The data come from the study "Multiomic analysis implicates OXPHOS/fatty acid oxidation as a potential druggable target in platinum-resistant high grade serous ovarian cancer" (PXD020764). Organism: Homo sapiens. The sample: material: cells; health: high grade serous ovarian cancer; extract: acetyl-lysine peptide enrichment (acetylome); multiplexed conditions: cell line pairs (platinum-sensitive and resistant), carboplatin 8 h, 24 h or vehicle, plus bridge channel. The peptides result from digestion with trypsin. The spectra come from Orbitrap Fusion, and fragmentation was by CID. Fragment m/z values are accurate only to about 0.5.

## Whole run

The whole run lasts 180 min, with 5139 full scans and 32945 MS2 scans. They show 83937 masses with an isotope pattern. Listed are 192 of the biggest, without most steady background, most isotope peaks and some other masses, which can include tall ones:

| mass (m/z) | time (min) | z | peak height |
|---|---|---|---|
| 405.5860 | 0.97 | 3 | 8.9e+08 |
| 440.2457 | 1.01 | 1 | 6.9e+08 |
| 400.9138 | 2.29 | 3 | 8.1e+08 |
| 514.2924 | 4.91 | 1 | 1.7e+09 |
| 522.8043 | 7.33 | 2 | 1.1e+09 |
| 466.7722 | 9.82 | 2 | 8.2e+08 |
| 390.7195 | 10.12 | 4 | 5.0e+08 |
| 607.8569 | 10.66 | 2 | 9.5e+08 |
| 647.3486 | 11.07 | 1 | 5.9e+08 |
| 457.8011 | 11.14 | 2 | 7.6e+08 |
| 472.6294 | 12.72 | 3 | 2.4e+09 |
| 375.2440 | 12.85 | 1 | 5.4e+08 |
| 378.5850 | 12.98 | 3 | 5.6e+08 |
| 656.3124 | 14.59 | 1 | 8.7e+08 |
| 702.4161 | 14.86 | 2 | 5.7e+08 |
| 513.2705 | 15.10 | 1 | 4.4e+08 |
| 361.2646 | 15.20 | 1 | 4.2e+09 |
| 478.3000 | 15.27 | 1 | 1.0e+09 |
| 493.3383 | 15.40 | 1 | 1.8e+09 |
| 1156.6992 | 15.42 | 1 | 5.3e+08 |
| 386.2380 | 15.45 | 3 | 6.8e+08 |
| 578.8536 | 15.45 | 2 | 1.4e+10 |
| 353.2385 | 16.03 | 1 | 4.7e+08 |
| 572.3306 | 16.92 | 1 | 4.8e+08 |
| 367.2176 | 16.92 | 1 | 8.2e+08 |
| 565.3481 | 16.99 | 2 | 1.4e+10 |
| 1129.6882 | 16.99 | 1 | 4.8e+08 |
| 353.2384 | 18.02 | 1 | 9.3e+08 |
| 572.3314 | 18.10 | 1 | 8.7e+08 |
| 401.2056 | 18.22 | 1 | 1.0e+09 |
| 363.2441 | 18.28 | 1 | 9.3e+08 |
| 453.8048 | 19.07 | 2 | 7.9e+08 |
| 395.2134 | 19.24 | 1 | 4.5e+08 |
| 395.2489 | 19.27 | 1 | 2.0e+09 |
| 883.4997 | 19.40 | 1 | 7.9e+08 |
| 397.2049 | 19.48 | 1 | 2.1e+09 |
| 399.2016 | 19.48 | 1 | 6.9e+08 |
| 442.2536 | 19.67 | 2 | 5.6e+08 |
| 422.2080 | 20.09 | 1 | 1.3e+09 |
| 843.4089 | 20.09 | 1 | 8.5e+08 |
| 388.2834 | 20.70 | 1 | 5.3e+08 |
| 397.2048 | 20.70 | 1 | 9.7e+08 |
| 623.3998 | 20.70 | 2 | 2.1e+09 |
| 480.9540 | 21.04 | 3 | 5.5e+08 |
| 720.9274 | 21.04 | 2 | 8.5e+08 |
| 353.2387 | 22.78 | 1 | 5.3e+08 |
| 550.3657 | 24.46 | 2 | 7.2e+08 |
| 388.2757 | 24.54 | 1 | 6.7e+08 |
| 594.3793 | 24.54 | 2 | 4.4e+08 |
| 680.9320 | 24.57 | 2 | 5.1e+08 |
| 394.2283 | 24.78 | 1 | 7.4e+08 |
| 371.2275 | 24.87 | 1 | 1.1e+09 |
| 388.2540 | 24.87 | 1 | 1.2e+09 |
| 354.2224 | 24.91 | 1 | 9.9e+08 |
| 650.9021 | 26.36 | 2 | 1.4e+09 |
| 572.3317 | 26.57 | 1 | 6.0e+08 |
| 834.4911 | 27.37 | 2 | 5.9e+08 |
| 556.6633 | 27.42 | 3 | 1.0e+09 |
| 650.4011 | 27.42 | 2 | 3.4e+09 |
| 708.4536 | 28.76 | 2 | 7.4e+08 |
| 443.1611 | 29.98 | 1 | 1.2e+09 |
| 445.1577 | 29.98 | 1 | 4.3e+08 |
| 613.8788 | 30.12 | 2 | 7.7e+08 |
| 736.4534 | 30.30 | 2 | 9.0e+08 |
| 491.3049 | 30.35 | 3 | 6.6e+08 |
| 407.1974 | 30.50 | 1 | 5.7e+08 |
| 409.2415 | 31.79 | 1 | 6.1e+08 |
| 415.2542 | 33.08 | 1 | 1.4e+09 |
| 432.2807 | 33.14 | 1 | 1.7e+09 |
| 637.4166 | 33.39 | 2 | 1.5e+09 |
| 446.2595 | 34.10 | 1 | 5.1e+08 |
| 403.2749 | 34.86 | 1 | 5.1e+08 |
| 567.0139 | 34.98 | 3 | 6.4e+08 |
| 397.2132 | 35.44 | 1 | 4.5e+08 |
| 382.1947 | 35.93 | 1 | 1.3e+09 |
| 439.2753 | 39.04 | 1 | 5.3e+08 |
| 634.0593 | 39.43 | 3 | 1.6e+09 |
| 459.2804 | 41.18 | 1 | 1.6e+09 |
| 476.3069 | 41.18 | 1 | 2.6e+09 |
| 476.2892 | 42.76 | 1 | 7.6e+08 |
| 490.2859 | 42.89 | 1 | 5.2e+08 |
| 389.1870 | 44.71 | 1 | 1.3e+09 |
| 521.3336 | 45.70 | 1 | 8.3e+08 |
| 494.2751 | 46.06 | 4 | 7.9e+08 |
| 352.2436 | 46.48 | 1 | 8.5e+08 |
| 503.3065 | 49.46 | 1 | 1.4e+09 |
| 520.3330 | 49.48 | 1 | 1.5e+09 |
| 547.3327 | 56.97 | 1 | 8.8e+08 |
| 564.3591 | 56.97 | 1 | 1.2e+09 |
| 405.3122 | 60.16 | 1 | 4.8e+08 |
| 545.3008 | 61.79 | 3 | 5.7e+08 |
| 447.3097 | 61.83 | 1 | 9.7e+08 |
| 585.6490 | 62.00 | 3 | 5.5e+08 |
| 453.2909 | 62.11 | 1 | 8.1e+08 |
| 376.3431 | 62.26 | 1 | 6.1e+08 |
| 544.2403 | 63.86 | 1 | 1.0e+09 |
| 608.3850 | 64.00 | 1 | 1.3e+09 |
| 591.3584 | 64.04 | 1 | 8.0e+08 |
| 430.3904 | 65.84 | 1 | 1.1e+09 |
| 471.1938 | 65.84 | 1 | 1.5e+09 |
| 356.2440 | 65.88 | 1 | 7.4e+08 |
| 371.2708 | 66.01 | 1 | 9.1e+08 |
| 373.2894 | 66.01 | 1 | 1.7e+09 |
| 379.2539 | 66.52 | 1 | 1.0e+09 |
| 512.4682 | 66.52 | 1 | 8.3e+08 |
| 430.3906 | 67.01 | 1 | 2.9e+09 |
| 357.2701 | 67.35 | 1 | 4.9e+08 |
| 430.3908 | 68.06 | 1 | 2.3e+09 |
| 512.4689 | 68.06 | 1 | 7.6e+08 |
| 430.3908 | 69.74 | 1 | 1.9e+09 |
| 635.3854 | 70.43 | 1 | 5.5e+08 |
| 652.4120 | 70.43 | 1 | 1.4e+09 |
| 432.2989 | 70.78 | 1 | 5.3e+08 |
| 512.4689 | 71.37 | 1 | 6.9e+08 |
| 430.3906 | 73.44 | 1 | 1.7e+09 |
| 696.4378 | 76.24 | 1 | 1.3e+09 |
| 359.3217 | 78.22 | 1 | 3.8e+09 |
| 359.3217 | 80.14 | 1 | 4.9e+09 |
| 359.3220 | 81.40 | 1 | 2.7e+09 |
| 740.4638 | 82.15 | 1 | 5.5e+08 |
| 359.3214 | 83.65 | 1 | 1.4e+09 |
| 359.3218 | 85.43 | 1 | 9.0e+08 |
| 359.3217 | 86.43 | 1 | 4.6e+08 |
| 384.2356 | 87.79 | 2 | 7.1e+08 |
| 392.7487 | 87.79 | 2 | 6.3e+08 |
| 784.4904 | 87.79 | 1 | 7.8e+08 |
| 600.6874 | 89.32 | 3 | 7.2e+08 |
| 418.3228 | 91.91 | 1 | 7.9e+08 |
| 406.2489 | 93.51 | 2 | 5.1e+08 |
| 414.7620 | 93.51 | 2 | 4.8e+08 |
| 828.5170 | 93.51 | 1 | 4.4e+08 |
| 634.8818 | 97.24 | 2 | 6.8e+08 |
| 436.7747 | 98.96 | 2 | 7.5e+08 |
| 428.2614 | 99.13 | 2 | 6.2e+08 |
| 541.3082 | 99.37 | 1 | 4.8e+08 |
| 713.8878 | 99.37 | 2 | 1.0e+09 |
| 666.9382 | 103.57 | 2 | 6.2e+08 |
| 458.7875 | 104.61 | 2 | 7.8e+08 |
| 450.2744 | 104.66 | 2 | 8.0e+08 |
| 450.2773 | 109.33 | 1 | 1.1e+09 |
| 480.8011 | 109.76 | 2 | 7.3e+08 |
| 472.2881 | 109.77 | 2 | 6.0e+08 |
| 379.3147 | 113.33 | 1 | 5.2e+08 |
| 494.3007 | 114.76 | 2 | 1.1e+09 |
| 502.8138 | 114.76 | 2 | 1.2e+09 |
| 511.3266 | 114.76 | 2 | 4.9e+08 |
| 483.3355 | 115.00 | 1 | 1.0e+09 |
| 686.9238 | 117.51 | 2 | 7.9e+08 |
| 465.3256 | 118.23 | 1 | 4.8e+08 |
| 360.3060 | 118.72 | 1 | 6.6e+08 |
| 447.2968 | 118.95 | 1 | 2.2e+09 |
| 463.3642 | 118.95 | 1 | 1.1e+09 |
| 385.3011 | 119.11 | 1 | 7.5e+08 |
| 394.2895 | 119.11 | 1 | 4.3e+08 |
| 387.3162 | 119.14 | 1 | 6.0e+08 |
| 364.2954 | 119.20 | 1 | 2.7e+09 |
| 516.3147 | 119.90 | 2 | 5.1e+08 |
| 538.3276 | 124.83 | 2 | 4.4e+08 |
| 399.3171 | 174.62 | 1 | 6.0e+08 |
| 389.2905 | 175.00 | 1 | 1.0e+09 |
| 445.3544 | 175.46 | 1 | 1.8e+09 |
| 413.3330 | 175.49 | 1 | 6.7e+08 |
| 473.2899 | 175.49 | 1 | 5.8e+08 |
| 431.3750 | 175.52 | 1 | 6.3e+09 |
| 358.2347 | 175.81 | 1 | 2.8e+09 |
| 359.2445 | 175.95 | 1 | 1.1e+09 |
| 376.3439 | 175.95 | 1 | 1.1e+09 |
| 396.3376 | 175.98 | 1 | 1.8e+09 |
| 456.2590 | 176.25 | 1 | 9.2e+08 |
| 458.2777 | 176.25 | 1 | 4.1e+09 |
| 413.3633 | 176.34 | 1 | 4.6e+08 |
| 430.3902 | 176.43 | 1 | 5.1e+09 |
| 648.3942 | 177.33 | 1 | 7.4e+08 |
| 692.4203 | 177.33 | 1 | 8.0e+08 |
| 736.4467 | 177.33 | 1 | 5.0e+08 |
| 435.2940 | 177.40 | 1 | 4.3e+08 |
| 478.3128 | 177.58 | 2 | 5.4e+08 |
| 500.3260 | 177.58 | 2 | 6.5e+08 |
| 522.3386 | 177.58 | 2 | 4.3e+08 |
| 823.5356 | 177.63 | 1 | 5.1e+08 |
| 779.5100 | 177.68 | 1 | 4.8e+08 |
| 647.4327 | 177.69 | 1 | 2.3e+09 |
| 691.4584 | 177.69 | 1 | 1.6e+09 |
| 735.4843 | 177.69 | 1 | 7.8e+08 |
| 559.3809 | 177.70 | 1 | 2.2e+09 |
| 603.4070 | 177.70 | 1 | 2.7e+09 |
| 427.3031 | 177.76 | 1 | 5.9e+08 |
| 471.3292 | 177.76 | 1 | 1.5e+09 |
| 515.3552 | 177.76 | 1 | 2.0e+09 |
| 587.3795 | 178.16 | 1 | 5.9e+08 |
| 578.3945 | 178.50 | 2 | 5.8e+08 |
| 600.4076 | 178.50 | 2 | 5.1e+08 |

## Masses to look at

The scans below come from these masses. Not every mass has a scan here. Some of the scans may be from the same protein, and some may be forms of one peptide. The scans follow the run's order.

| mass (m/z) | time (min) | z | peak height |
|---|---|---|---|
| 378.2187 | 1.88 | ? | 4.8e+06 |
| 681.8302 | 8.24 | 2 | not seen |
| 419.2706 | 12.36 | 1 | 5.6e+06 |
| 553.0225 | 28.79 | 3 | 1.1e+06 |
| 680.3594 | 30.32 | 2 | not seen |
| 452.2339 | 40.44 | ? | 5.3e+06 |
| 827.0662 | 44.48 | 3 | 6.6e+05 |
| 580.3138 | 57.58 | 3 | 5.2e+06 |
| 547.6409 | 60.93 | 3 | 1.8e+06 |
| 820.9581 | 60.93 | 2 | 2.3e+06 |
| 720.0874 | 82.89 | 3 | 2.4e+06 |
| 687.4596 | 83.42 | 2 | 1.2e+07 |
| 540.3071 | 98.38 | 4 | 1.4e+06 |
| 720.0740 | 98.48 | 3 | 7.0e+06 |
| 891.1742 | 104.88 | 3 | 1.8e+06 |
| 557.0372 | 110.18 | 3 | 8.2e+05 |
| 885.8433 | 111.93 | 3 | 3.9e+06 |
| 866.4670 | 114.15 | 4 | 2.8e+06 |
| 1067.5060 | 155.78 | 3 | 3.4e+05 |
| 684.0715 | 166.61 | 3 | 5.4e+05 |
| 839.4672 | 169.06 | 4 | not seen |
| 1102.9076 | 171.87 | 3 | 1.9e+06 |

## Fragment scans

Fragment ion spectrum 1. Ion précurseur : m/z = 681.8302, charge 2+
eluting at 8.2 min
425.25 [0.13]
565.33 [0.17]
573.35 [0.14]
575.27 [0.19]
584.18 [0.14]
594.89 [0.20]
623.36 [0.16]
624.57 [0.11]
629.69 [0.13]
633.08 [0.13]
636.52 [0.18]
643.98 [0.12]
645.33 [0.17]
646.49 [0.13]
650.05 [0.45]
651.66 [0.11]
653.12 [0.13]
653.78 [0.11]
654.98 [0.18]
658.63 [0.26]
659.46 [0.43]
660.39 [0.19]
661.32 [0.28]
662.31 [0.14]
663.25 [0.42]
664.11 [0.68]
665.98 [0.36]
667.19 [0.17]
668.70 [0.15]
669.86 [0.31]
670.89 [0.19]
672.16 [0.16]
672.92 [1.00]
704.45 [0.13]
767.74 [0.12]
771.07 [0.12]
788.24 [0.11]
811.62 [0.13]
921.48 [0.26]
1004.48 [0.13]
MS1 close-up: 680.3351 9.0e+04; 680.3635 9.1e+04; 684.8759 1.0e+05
Suggested sequence: [TMT6plex]-ESEEGC[Carbamidomethyl]PK[Acetyl]R (confidence 98%)
Protein: 17S U2 SnRNP complex component HTATSF1 (HTATSF1, O43719)
Annotation:
y3-NH3	425.25
b3	575.27
y5	659.46
y5 M+1	660.39
precursor-H2O 2+	672.92
b4	704.45
b6	921.48
y8	1004.48

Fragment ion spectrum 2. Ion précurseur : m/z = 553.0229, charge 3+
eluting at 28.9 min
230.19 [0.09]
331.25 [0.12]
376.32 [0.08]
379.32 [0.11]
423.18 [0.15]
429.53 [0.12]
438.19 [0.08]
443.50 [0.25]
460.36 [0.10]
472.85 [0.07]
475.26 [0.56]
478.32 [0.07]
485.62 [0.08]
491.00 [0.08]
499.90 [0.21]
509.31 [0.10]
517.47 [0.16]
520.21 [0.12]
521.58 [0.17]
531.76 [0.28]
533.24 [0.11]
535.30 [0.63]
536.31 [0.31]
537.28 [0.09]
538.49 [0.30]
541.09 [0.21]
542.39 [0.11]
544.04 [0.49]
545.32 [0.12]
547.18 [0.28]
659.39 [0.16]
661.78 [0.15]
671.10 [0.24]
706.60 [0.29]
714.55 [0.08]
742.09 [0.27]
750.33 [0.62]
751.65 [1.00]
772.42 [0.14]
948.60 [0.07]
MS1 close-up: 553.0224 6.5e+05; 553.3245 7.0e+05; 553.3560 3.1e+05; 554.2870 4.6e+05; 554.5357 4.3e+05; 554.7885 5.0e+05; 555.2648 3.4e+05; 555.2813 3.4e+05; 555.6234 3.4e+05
Suggested sequence: [TMT6plex]-K[TMT6plex]ALNLQK[Acetyl]VSR (confidence 95%)
Protein: E1A-binding protein p400 (EP400, Q96L91)
Annotation:
b4 2+	443.50
b5-H2O 2+	491.00
b5 2+	499.90
precursor-H2O 3+	547.18
y5	659.39
b9 2+	742.09
y6	772.42

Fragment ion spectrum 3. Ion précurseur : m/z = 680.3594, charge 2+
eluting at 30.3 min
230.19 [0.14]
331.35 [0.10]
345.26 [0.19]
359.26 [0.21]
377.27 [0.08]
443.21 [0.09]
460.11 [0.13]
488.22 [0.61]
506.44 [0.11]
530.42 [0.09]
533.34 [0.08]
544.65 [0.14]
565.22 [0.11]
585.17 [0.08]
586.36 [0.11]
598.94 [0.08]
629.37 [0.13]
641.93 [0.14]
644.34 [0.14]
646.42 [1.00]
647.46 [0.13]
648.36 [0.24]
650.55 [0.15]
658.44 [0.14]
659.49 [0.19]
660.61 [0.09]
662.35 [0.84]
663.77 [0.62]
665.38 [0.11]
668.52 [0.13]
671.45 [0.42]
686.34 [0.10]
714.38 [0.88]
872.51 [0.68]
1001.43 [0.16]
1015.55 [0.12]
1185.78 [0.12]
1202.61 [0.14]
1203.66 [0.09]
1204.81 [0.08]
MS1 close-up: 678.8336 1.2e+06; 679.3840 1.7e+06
Suggested sequence: [TMT6plex]-EEPEPGFK[Acetyl]R (confidence 99%)
Protein: Glutamine--tRNA ligase (QARS1, P47897)
Annotation:
a1	331.35
y2	345.26
b1	359.26
b2	488.22
y5-NH3	629.37
y5	646.42
y5 M+1	647.46
precursor-H2O 2+	671.45
b4	714.38
y7	872.51
y8	1001.43
b7	1015.55
b8	1185.78

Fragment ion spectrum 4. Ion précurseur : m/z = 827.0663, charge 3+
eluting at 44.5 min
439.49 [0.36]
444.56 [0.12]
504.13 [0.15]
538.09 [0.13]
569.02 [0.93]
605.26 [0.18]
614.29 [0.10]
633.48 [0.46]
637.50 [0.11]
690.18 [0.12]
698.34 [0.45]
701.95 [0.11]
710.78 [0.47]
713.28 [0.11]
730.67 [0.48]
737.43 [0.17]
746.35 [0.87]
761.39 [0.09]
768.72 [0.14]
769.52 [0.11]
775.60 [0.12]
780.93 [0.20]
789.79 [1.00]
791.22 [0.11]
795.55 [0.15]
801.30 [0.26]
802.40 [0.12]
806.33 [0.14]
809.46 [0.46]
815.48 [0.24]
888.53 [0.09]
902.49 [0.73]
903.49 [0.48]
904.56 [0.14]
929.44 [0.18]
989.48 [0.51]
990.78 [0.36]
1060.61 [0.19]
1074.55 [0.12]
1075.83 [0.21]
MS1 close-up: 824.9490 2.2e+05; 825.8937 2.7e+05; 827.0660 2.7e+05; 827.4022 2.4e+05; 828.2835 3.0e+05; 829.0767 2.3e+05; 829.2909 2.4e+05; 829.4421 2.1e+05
Suggested sequence: [TMT6plex]-MAAGK[Acetyl]ASGESEEASPSLTAEER (confidence 90%)
Protein: Lysine-specific demethylase 6A (KDM6A, O15550)
Annotation:
y4	504.13
b9 2+	538.09
y5	605.26
b12 2+	710.78
b5-NH3	713.28
b13 2+	746.35
b14 2+	789.79
b6	801.30
b6 M+1	802.40
b7	888.53
y8	902.49
y8 M+1	903.49
y9	989.48
y10	1060.61
b9	1074.55

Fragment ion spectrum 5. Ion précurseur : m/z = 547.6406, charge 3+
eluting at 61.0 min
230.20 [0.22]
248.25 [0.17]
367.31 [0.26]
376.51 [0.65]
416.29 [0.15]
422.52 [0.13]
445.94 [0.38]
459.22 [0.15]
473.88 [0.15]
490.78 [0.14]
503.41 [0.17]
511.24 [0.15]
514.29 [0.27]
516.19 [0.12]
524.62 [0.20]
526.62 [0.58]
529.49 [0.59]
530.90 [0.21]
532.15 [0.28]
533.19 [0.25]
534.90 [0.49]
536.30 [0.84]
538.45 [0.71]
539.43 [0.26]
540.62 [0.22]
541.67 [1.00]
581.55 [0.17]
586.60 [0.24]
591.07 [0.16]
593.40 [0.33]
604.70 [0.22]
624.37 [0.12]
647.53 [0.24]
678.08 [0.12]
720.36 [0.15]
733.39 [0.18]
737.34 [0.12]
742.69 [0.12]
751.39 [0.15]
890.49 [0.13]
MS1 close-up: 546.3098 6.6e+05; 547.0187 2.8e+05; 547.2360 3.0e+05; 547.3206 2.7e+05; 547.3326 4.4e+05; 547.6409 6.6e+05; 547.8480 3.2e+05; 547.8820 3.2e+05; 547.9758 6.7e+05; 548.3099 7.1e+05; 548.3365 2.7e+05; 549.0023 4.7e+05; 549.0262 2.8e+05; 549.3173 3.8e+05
Suggested sequence: [TMT6plex]-FTELK[Acetyl]GTGC[Carbamidomethyl]K[TMT6plex] (confidence 98%)
Protein: Selenide, water dikinase 1 (SEPHS1, P49903)
Annotation:
y5 2+ or y1	376.51
y9 3+	422.52
b5 2+	445.94
y2	536.30
precursor-H2O 3+	541.67
y3	593.40
b4	720.36
y5	751.39
b5	890.49

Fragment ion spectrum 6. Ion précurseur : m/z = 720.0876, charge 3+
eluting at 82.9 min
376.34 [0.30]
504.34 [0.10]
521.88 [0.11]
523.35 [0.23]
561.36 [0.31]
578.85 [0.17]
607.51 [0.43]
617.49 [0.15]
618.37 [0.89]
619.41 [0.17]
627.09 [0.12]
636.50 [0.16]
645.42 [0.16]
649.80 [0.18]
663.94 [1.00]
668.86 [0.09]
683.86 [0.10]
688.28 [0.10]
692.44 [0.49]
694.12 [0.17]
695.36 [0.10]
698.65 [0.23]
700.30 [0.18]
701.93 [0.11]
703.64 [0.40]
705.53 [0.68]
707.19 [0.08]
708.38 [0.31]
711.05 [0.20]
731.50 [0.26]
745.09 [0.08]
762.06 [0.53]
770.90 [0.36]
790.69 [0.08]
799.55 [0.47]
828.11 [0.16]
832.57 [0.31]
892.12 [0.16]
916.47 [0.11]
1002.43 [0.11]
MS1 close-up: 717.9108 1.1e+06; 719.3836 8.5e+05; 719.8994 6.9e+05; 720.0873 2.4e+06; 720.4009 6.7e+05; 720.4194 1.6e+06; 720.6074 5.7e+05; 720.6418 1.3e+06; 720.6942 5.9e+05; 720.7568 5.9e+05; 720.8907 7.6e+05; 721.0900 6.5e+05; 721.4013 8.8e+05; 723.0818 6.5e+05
Suggested sequence: unidentified

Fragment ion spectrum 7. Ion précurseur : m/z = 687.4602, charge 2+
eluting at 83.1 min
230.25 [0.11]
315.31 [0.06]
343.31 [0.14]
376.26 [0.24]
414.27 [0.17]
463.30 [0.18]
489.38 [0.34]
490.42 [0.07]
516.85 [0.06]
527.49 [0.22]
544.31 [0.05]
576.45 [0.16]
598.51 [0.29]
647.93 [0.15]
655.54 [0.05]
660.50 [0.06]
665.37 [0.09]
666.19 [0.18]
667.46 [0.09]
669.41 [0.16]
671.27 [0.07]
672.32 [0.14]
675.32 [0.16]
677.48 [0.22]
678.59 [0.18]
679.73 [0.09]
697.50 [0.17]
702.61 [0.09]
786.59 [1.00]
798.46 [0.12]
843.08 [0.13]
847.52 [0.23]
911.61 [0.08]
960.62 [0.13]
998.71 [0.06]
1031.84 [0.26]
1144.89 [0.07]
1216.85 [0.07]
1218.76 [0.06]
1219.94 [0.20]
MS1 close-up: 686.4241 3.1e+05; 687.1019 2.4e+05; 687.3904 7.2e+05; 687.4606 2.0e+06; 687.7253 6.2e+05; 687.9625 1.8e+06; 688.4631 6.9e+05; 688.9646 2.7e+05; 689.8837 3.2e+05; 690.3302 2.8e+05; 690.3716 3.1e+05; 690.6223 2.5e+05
Suggested sequence: [TMT6plex]-LALK[Acetyl]TLSK[TMT6plex] (confidence 99%)
Protein: Proteasome adapter and scaffold protein ECM29 (ECPAS, Q5VYK3) (or a close relative)
Annotation:
a1	315.31
b1	343.31
y1	376.26
b2	414.27
y2	463.30
b3	527.49
y3	576.45
y4-NH3	660.50
y4	677.48
b4	697.50
b5	798.46
y5	847.52
b6	911.61
y6	960.62
b7	998.71
y7	1031.84

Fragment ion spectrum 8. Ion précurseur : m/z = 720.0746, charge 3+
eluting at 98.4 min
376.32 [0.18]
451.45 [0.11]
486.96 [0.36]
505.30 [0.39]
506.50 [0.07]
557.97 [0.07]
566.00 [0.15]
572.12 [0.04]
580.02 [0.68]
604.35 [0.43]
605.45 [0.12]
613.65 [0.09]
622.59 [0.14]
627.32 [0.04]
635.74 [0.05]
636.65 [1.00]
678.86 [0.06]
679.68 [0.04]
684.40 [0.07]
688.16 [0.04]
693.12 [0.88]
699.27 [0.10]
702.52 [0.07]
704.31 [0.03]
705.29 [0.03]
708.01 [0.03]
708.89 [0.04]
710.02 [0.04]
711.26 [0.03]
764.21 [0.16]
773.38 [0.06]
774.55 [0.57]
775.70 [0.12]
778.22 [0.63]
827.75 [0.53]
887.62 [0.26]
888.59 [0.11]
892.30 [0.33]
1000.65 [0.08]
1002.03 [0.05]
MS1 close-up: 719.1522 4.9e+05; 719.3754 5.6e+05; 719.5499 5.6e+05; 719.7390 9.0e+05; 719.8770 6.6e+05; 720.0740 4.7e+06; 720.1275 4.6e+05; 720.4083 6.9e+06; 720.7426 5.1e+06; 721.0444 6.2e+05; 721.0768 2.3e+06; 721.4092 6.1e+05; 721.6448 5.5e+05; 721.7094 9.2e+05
Suggested sequence: [TMT6plex]-YGEGHQAWIIGIVEK[TMT6plex] (confidence 99%)
Protein: Selenide, water dikinase 1 (SEPHS1, P49903)
Annotation:
y1	376.32
b6 2+	451.45
b7 2+	486.96
y2	505.30
y2 M+1	506.50
b8 2+	580.02
y3	604.35
y3 M+1	605.45
b9-H2O 2+	627.32
b9 2+	636.65
b10 2+	693.12
b5	773.38
y5	774.55
y5 M+1	775.70
b12 2+	778.22
b13 2+	827.75
y6	887.62
y6 M+1	888.59
b14 2+	892.30
y7	1000.65

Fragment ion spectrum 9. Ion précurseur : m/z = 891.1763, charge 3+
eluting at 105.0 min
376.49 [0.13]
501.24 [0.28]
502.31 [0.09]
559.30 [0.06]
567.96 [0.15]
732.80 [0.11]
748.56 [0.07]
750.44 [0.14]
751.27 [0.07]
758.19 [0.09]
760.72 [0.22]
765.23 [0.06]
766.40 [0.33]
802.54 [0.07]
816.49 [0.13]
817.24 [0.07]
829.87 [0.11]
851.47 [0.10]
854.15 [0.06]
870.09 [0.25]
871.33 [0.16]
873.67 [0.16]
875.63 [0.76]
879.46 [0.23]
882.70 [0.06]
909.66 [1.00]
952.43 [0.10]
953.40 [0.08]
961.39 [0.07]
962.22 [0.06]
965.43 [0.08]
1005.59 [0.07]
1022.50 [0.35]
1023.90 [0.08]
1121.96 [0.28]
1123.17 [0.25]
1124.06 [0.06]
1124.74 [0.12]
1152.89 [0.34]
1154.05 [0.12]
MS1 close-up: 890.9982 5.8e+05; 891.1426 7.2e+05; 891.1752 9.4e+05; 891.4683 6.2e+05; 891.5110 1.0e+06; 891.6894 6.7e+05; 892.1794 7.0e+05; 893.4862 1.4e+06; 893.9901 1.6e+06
Suggested sequence: [TMT6plex]-TAVPPGLSSLPLTSVGNTGM[Oxidation]K[Acetyl]K[TMT6plex] (confidence 90%)
Protein: E1A-binding protein p400 (EP400, Q96L91) (or a close relative)
Annotation:
b3	501.24
b3 M+1	502.31
b13 2+	732.80
y4	750.44
y4 M+1	751.27
y12 2+	760.72
b15-H2O 2+	816.49
y5	851.47
b16 2+	854.15
b18 2+	961.39
y6	965.43
y7-NH3	1005.59
y7	1022.50
a10	1124.74
b10	1152.89
b10 M+1	1154.05

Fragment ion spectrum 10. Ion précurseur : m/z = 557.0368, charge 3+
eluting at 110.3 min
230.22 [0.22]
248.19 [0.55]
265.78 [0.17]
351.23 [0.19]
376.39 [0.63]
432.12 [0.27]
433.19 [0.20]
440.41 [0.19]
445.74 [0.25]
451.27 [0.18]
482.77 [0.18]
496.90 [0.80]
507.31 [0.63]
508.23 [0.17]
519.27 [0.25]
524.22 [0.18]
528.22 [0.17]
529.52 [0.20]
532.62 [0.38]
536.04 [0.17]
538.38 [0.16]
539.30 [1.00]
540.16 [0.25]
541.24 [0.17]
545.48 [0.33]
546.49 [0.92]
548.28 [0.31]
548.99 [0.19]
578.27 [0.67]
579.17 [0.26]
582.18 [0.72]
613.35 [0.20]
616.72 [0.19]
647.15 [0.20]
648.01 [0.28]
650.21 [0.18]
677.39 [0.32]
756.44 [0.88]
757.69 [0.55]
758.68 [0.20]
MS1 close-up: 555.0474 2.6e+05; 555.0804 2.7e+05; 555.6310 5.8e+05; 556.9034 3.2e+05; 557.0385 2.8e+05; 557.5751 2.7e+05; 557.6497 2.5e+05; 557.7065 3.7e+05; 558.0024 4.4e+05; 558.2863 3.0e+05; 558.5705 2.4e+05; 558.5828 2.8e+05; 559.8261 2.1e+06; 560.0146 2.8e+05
Suggested sequence: [TMT6plex]-LRPLGLLVAMK[TMT6plex] (confidence 99%)
Protein: CD320 antigen (CD320, Q9NPF0)
Annotation:
y1	376.39
b6 2+	440.41
b7 2+	496.90
y2	507.31
y2 M+1	508.23
b8 2+	546.49
y3	578.27
y3 M+1	579.17
b9 2+	582.18
y4	677.39

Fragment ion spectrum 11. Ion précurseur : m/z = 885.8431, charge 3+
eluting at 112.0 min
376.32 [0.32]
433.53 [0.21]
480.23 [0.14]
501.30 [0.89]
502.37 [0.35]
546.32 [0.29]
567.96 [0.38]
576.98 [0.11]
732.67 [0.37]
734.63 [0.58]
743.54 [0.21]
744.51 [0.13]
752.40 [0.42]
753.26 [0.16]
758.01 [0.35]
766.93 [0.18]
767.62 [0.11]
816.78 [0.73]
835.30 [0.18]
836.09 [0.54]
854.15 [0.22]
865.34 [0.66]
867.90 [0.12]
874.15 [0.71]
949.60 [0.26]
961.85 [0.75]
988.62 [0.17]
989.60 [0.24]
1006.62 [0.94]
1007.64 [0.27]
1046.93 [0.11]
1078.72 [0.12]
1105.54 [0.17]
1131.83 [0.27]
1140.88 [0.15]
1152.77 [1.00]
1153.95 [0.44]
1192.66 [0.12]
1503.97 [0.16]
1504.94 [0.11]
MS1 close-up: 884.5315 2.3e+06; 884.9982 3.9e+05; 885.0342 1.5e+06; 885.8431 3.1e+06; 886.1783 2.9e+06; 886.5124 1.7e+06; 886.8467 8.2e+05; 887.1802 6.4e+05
Compared with scan 9, this peptide measures about 16.00 Da lighter. Shared peaks include scan 9's b3, b10, b13 2+, b16 2+ and b18 2+. Shifted by that mass: scan 9's y4 to 734.63, y5 to 835.30, y6 to 949.60, y7 to 1006.62.
Suggested sequence: [TMT6plex]-TAVPPGLSSLPLTSVGNTGMK[Acetyl]K[TMT6plex] (confidence 99%)
Protein: E1A-binding protein p400 (EP400, Q96L91) (or a close relative)
Annotation:
y1	376.32
b7 2+	433.53
b3	501.30
b3 M+1	502.37
y2	546.32
b10 2+	576.98
b13 2+	732.67
y4	734.63
y12-H2O 2+	743.54
b6 or y12 2+	752.40
b14-H2O 2+	766.93
b15-H2O 2+	816.78
y5	835.30
b16 2+	854.15
b7	865.34
y6	949.60
b18 2+	961.85
y7-H2O	988.62
y7-NH3	989.60
y7	1006.62
y7 M+1	1007.64
y8	1105.54
b21-H2O 2+	1131.83
b21 2+	1140.88
b10	1152.77
b10 M+1	1153.95
y9	1192.66
y12	1503.97
y12 M+1	1504.94

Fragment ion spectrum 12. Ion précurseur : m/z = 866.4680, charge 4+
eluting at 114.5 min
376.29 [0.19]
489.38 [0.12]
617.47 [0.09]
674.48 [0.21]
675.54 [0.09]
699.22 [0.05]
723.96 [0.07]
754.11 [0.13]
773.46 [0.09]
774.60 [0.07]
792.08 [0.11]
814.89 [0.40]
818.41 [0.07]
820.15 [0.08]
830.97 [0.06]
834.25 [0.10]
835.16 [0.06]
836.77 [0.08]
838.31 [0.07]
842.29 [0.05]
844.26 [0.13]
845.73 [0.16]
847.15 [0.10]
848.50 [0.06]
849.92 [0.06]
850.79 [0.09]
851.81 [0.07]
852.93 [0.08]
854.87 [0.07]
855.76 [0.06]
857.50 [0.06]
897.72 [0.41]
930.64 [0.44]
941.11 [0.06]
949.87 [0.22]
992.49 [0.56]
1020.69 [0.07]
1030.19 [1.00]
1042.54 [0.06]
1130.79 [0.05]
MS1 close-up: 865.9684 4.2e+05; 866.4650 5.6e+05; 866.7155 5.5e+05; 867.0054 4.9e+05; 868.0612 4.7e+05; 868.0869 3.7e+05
Suggested sequence: no peptide assigned

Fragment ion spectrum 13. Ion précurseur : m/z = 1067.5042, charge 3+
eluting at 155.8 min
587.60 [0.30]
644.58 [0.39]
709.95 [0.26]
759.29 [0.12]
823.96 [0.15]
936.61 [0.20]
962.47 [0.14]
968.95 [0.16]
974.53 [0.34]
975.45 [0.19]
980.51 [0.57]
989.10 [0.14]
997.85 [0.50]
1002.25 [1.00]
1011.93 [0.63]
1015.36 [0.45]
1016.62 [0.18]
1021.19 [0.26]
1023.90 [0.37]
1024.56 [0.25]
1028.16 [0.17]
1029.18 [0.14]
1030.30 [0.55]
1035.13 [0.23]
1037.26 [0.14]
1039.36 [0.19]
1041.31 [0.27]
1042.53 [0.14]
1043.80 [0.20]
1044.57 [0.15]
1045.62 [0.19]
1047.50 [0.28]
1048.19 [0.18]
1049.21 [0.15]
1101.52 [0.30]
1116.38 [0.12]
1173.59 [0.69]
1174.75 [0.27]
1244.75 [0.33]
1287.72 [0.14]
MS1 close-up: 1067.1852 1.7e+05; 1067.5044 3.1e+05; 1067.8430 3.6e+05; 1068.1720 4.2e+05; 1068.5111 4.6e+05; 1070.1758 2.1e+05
Suggested sequence: [TMT6plex]-NVLDSEDVWMVEFYAPWC[Carbamidomethyl]GHC[Carbamidomethyl]K[TMT6plex] (confidence 60%); alternatively anything else (confidence 40%)
Protein: Protein disulfide-isomerase A6 (PDIA6, Q15084), if the peptide is right
Annotation:
y7 2+	587.60
b11 2+	759.29
b12 2+	823.96
b7	1002.25
b8	1101.52
y7	1173.59
y7 M+1	1174.75
y8	1244.75
b9	1287.72

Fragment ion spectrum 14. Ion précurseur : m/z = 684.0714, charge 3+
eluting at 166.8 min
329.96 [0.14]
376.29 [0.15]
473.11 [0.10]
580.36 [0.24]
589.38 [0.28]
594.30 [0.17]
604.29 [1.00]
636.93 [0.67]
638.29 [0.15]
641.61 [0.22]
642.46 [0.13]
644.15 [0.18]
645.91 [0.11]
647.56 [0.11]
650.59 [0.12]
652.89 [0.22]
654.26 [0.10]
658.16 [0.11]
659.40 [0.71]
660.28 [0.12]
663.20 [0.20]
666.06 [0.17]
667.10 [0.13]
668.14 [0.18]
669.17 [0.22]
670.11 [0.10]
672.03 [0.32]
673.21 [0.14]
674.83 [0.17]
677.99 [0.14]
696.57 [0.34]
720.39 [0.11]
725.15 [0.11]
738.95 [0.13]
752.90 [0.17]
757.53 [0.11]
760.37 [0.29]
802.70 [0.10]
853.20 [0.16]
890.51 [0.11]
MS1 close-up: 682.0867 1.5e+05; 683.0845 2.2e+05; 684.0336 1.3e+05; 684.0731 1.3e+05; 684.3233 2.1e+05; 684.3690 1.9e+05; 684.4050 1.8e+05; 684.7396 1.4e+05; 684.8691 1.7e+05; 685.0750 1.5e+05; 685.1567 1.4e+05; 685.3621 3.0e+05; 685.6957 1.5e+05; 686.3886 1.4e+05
Suggested sequence: [TMT6plex]-LTFSVIWTLTPEGK[TMT6plex] (confidence 90%)
Protein: DIS3-like exonuclease 2 (DIS3L2, Q8IYB7)
Annotation:
y1	376.29
b8 2+	589.38
b9-H2O 2+ or y9 2+	636.93
b9 2+	645.91
y4	659.40
y4 M+1	660.28
b10 2+	696.57
y5	760.37
b6	890.51

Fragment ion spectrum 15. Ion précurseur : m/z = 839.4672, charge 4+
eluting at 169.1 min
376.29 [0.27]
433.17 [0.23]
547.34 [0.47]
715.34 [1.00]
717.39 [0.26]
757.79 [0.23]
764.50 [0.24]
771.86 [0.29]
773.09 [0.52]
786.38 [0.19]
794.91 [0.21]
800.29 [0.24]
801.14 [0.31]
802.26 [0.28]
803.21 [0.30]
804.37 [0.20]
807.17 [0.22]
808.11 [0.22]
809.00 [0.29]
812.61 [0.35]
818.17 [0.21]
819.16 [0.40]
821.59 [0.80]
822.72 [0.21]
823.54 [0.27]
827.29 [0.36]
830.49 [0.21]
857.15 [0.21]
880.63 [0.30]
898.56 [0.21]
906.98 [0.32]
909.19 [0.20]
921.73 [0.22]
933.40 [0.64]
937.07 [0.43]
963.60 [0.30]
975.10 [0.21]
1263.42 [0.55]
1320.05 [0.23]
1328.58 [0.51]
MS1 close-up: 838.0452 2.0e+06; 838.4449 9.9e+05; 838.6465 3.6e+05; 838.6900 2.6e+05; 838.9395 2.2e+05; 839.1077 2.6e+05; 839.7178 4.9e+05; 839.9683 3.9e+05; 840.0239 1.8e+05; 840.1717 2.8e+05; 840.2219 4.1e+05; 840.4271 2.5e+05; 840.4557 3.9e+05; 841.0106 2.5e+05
Suggested sequence: [TMT6plex]-GVEITGFPEAQALGLEVFHAGTALK[Acetyl]NGK[TMT6plex] (confidence 90%)
Protein: Trifunctional purine biosynthetic protein adenosine-3 (GART, P22102)
Annotation:
y1	376.29
y2	433.17
y3	547.34
y4	717.39
y12 2+	757.79
b13 2+	771.86
b6	786.38
b14 2+	800.29
y21 3+	808.11
y5-H2O	812.61
y5	830.49
b15 2+	857.15
y15 2+	906.98
b16 2+	921.73
b7	933.40
b25 3+	937.07
y16 2+	963.60
b26 3+	975.10
b23 2+	1263.42
b24 2+	1320.05

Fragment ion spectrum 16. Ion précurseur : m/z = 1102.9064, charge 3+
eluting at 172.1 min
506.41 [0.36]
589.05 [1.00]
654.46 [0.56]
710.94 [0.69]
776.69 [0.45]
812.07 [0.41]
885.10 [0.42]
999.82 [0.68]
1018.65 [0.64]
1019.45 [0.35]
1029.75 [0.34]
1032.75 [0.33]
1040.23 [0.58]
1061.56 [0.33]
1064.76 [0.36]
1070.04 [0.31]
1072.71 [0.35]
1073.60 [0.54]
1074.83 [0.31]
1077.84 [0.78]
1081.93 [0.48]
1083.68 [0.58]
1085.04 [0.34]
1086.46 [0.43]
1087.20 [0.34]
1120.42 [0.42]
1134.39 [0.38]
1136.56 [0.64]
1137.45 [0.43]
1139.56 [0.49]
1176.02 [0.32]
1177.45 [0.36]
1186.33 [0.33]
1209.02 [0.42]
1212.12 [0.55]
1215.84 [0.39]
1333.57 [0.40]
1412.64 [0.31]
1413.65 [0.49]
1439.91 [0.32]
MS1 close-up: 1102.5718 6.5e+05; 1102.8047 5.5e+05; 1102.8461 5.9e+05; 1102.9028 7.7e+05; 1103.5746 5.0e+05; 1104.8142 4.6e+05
Suggested sequence: [TMT6plex]-SVDVTNTTFLLMAASIYLHDQNPDAALR at M+1 (confidence 50%); alternatively anything else (confidence 50%)
Protein: Coatomer subunit epsilon (COPE, O14579), if the peptide is right
Annotation:
y18 2+ or y9	999.82
y10	1136.56
y10 M+1	1137.45
b20 2+	1212.12
y12	1412.64

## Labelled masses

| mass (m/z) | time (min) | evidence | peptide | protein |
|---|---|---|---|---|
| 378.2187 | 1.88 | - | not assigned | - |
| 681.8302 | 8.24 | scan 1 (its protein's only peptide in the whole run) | [TMT6plex]-ESEEGC[Carbamidomethyl]PK[Acetyl]R | HTATSF1 (rests on one peptide) |
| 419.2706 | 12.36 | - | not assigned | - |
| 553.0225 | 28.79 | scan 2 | [TMT6plex]-K[TMT6plex]ALNLQK[Acetyl]VSR | EP400 |
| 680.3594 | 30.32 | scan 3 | [TMT6plex]-EEPEPGFK[Acetyl]R | QARS1 |
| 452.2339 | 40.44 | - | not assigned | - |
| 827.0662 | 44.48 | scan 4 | [TMT6plex]-MAAGK[Acetyl]ASGESEEASPSLTAEER | KDM6A |
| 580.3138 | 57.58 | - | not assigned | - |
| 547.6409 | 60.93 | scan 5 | [TMT6plex]-FTELK[Acetyl]GTGC[Carbamidomethyl]K[TMT6plex] | SEPHS1 |
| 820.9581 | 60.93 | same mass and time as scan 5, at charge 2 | [TMT6plex]-FTELK[Acetyl]GTGC[Carbamidomethyl]K[TMT6plex] | SEPHS1 |
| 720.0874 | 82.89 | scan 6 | not assigned | - |
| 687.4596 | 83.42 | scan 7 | [TMT6plex]-LALK[Acetyl]TLSK[TMT6plex] | ECPAS (or a close relative) |
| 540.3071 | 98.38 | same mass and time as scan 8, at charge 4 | [TMT6plex]-YGEGHQAWIIGIVEK[TMT6plex] | SEPHS1 |
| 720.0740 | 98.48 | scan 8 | [TMT6plex]-YGEGHQAWIIGIVEK[TMT6plex] | SEPHS1 |
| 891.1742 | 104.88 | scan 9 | [TMT6plex]-TAVPPGLSSLPLTSVGNTGM[Oxidation]K[Acetyl]K[TMT6plex] | EP400 (or a close relative) |
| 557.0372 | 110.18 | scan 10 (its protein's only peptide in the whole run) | [TMT6plex]-LRPLGLLVAMK[TMT6plex] | CD320 (rests on one peptide) |
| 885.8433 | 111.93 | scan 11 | [TMT6plex]-TAVPPGLSSLPLTSVGNTGMK[Acetyl]K[TMT6plex] | EP400 (or a close relative) |
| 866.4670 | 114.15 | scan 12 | not assigned | - |
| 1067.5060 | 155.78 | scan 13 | [TMT6plex]-NVLDSEDVWMVEFYAPWC[Carbamidomethyl]GHC[Carbamidomethyl]K[TMT6plex] (uncertain) | PDIA6, if the peptide is right |
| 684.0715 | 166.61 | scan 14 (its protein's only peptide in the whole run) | [TMT6plex]-LTFSVIWTLTPEGK[TMT6plex] | DIS3L2 (rests on one peptide) |
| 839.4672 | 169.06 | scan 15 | [TMT6plex]-GVEITGFPEAQALGLEVFHAGTALK[Acetyl]NGK[TMT6plex] | GART |
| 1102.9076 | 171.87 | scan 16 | [TMT6plex]-SVDVTNTTFLLMAASIYLHDQNPDAALR at M+1 (only a guess) | COPE, if the peptide is right |

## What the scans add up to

- Scans 2, 9 and 11: 2 peptides of E1A-binding protein p400 (EP400, Q96L91). These scans cover residues 325-346 and 902-911 of its 3159 residues. 1 of the peptides could also come from a close relative.
- Scans 5 and 8: 2 peptides of Selenide, water dikinase 1 (SEPHS1, P49903). These scans cover residues 23-32 and 345-359 of its 392 residues.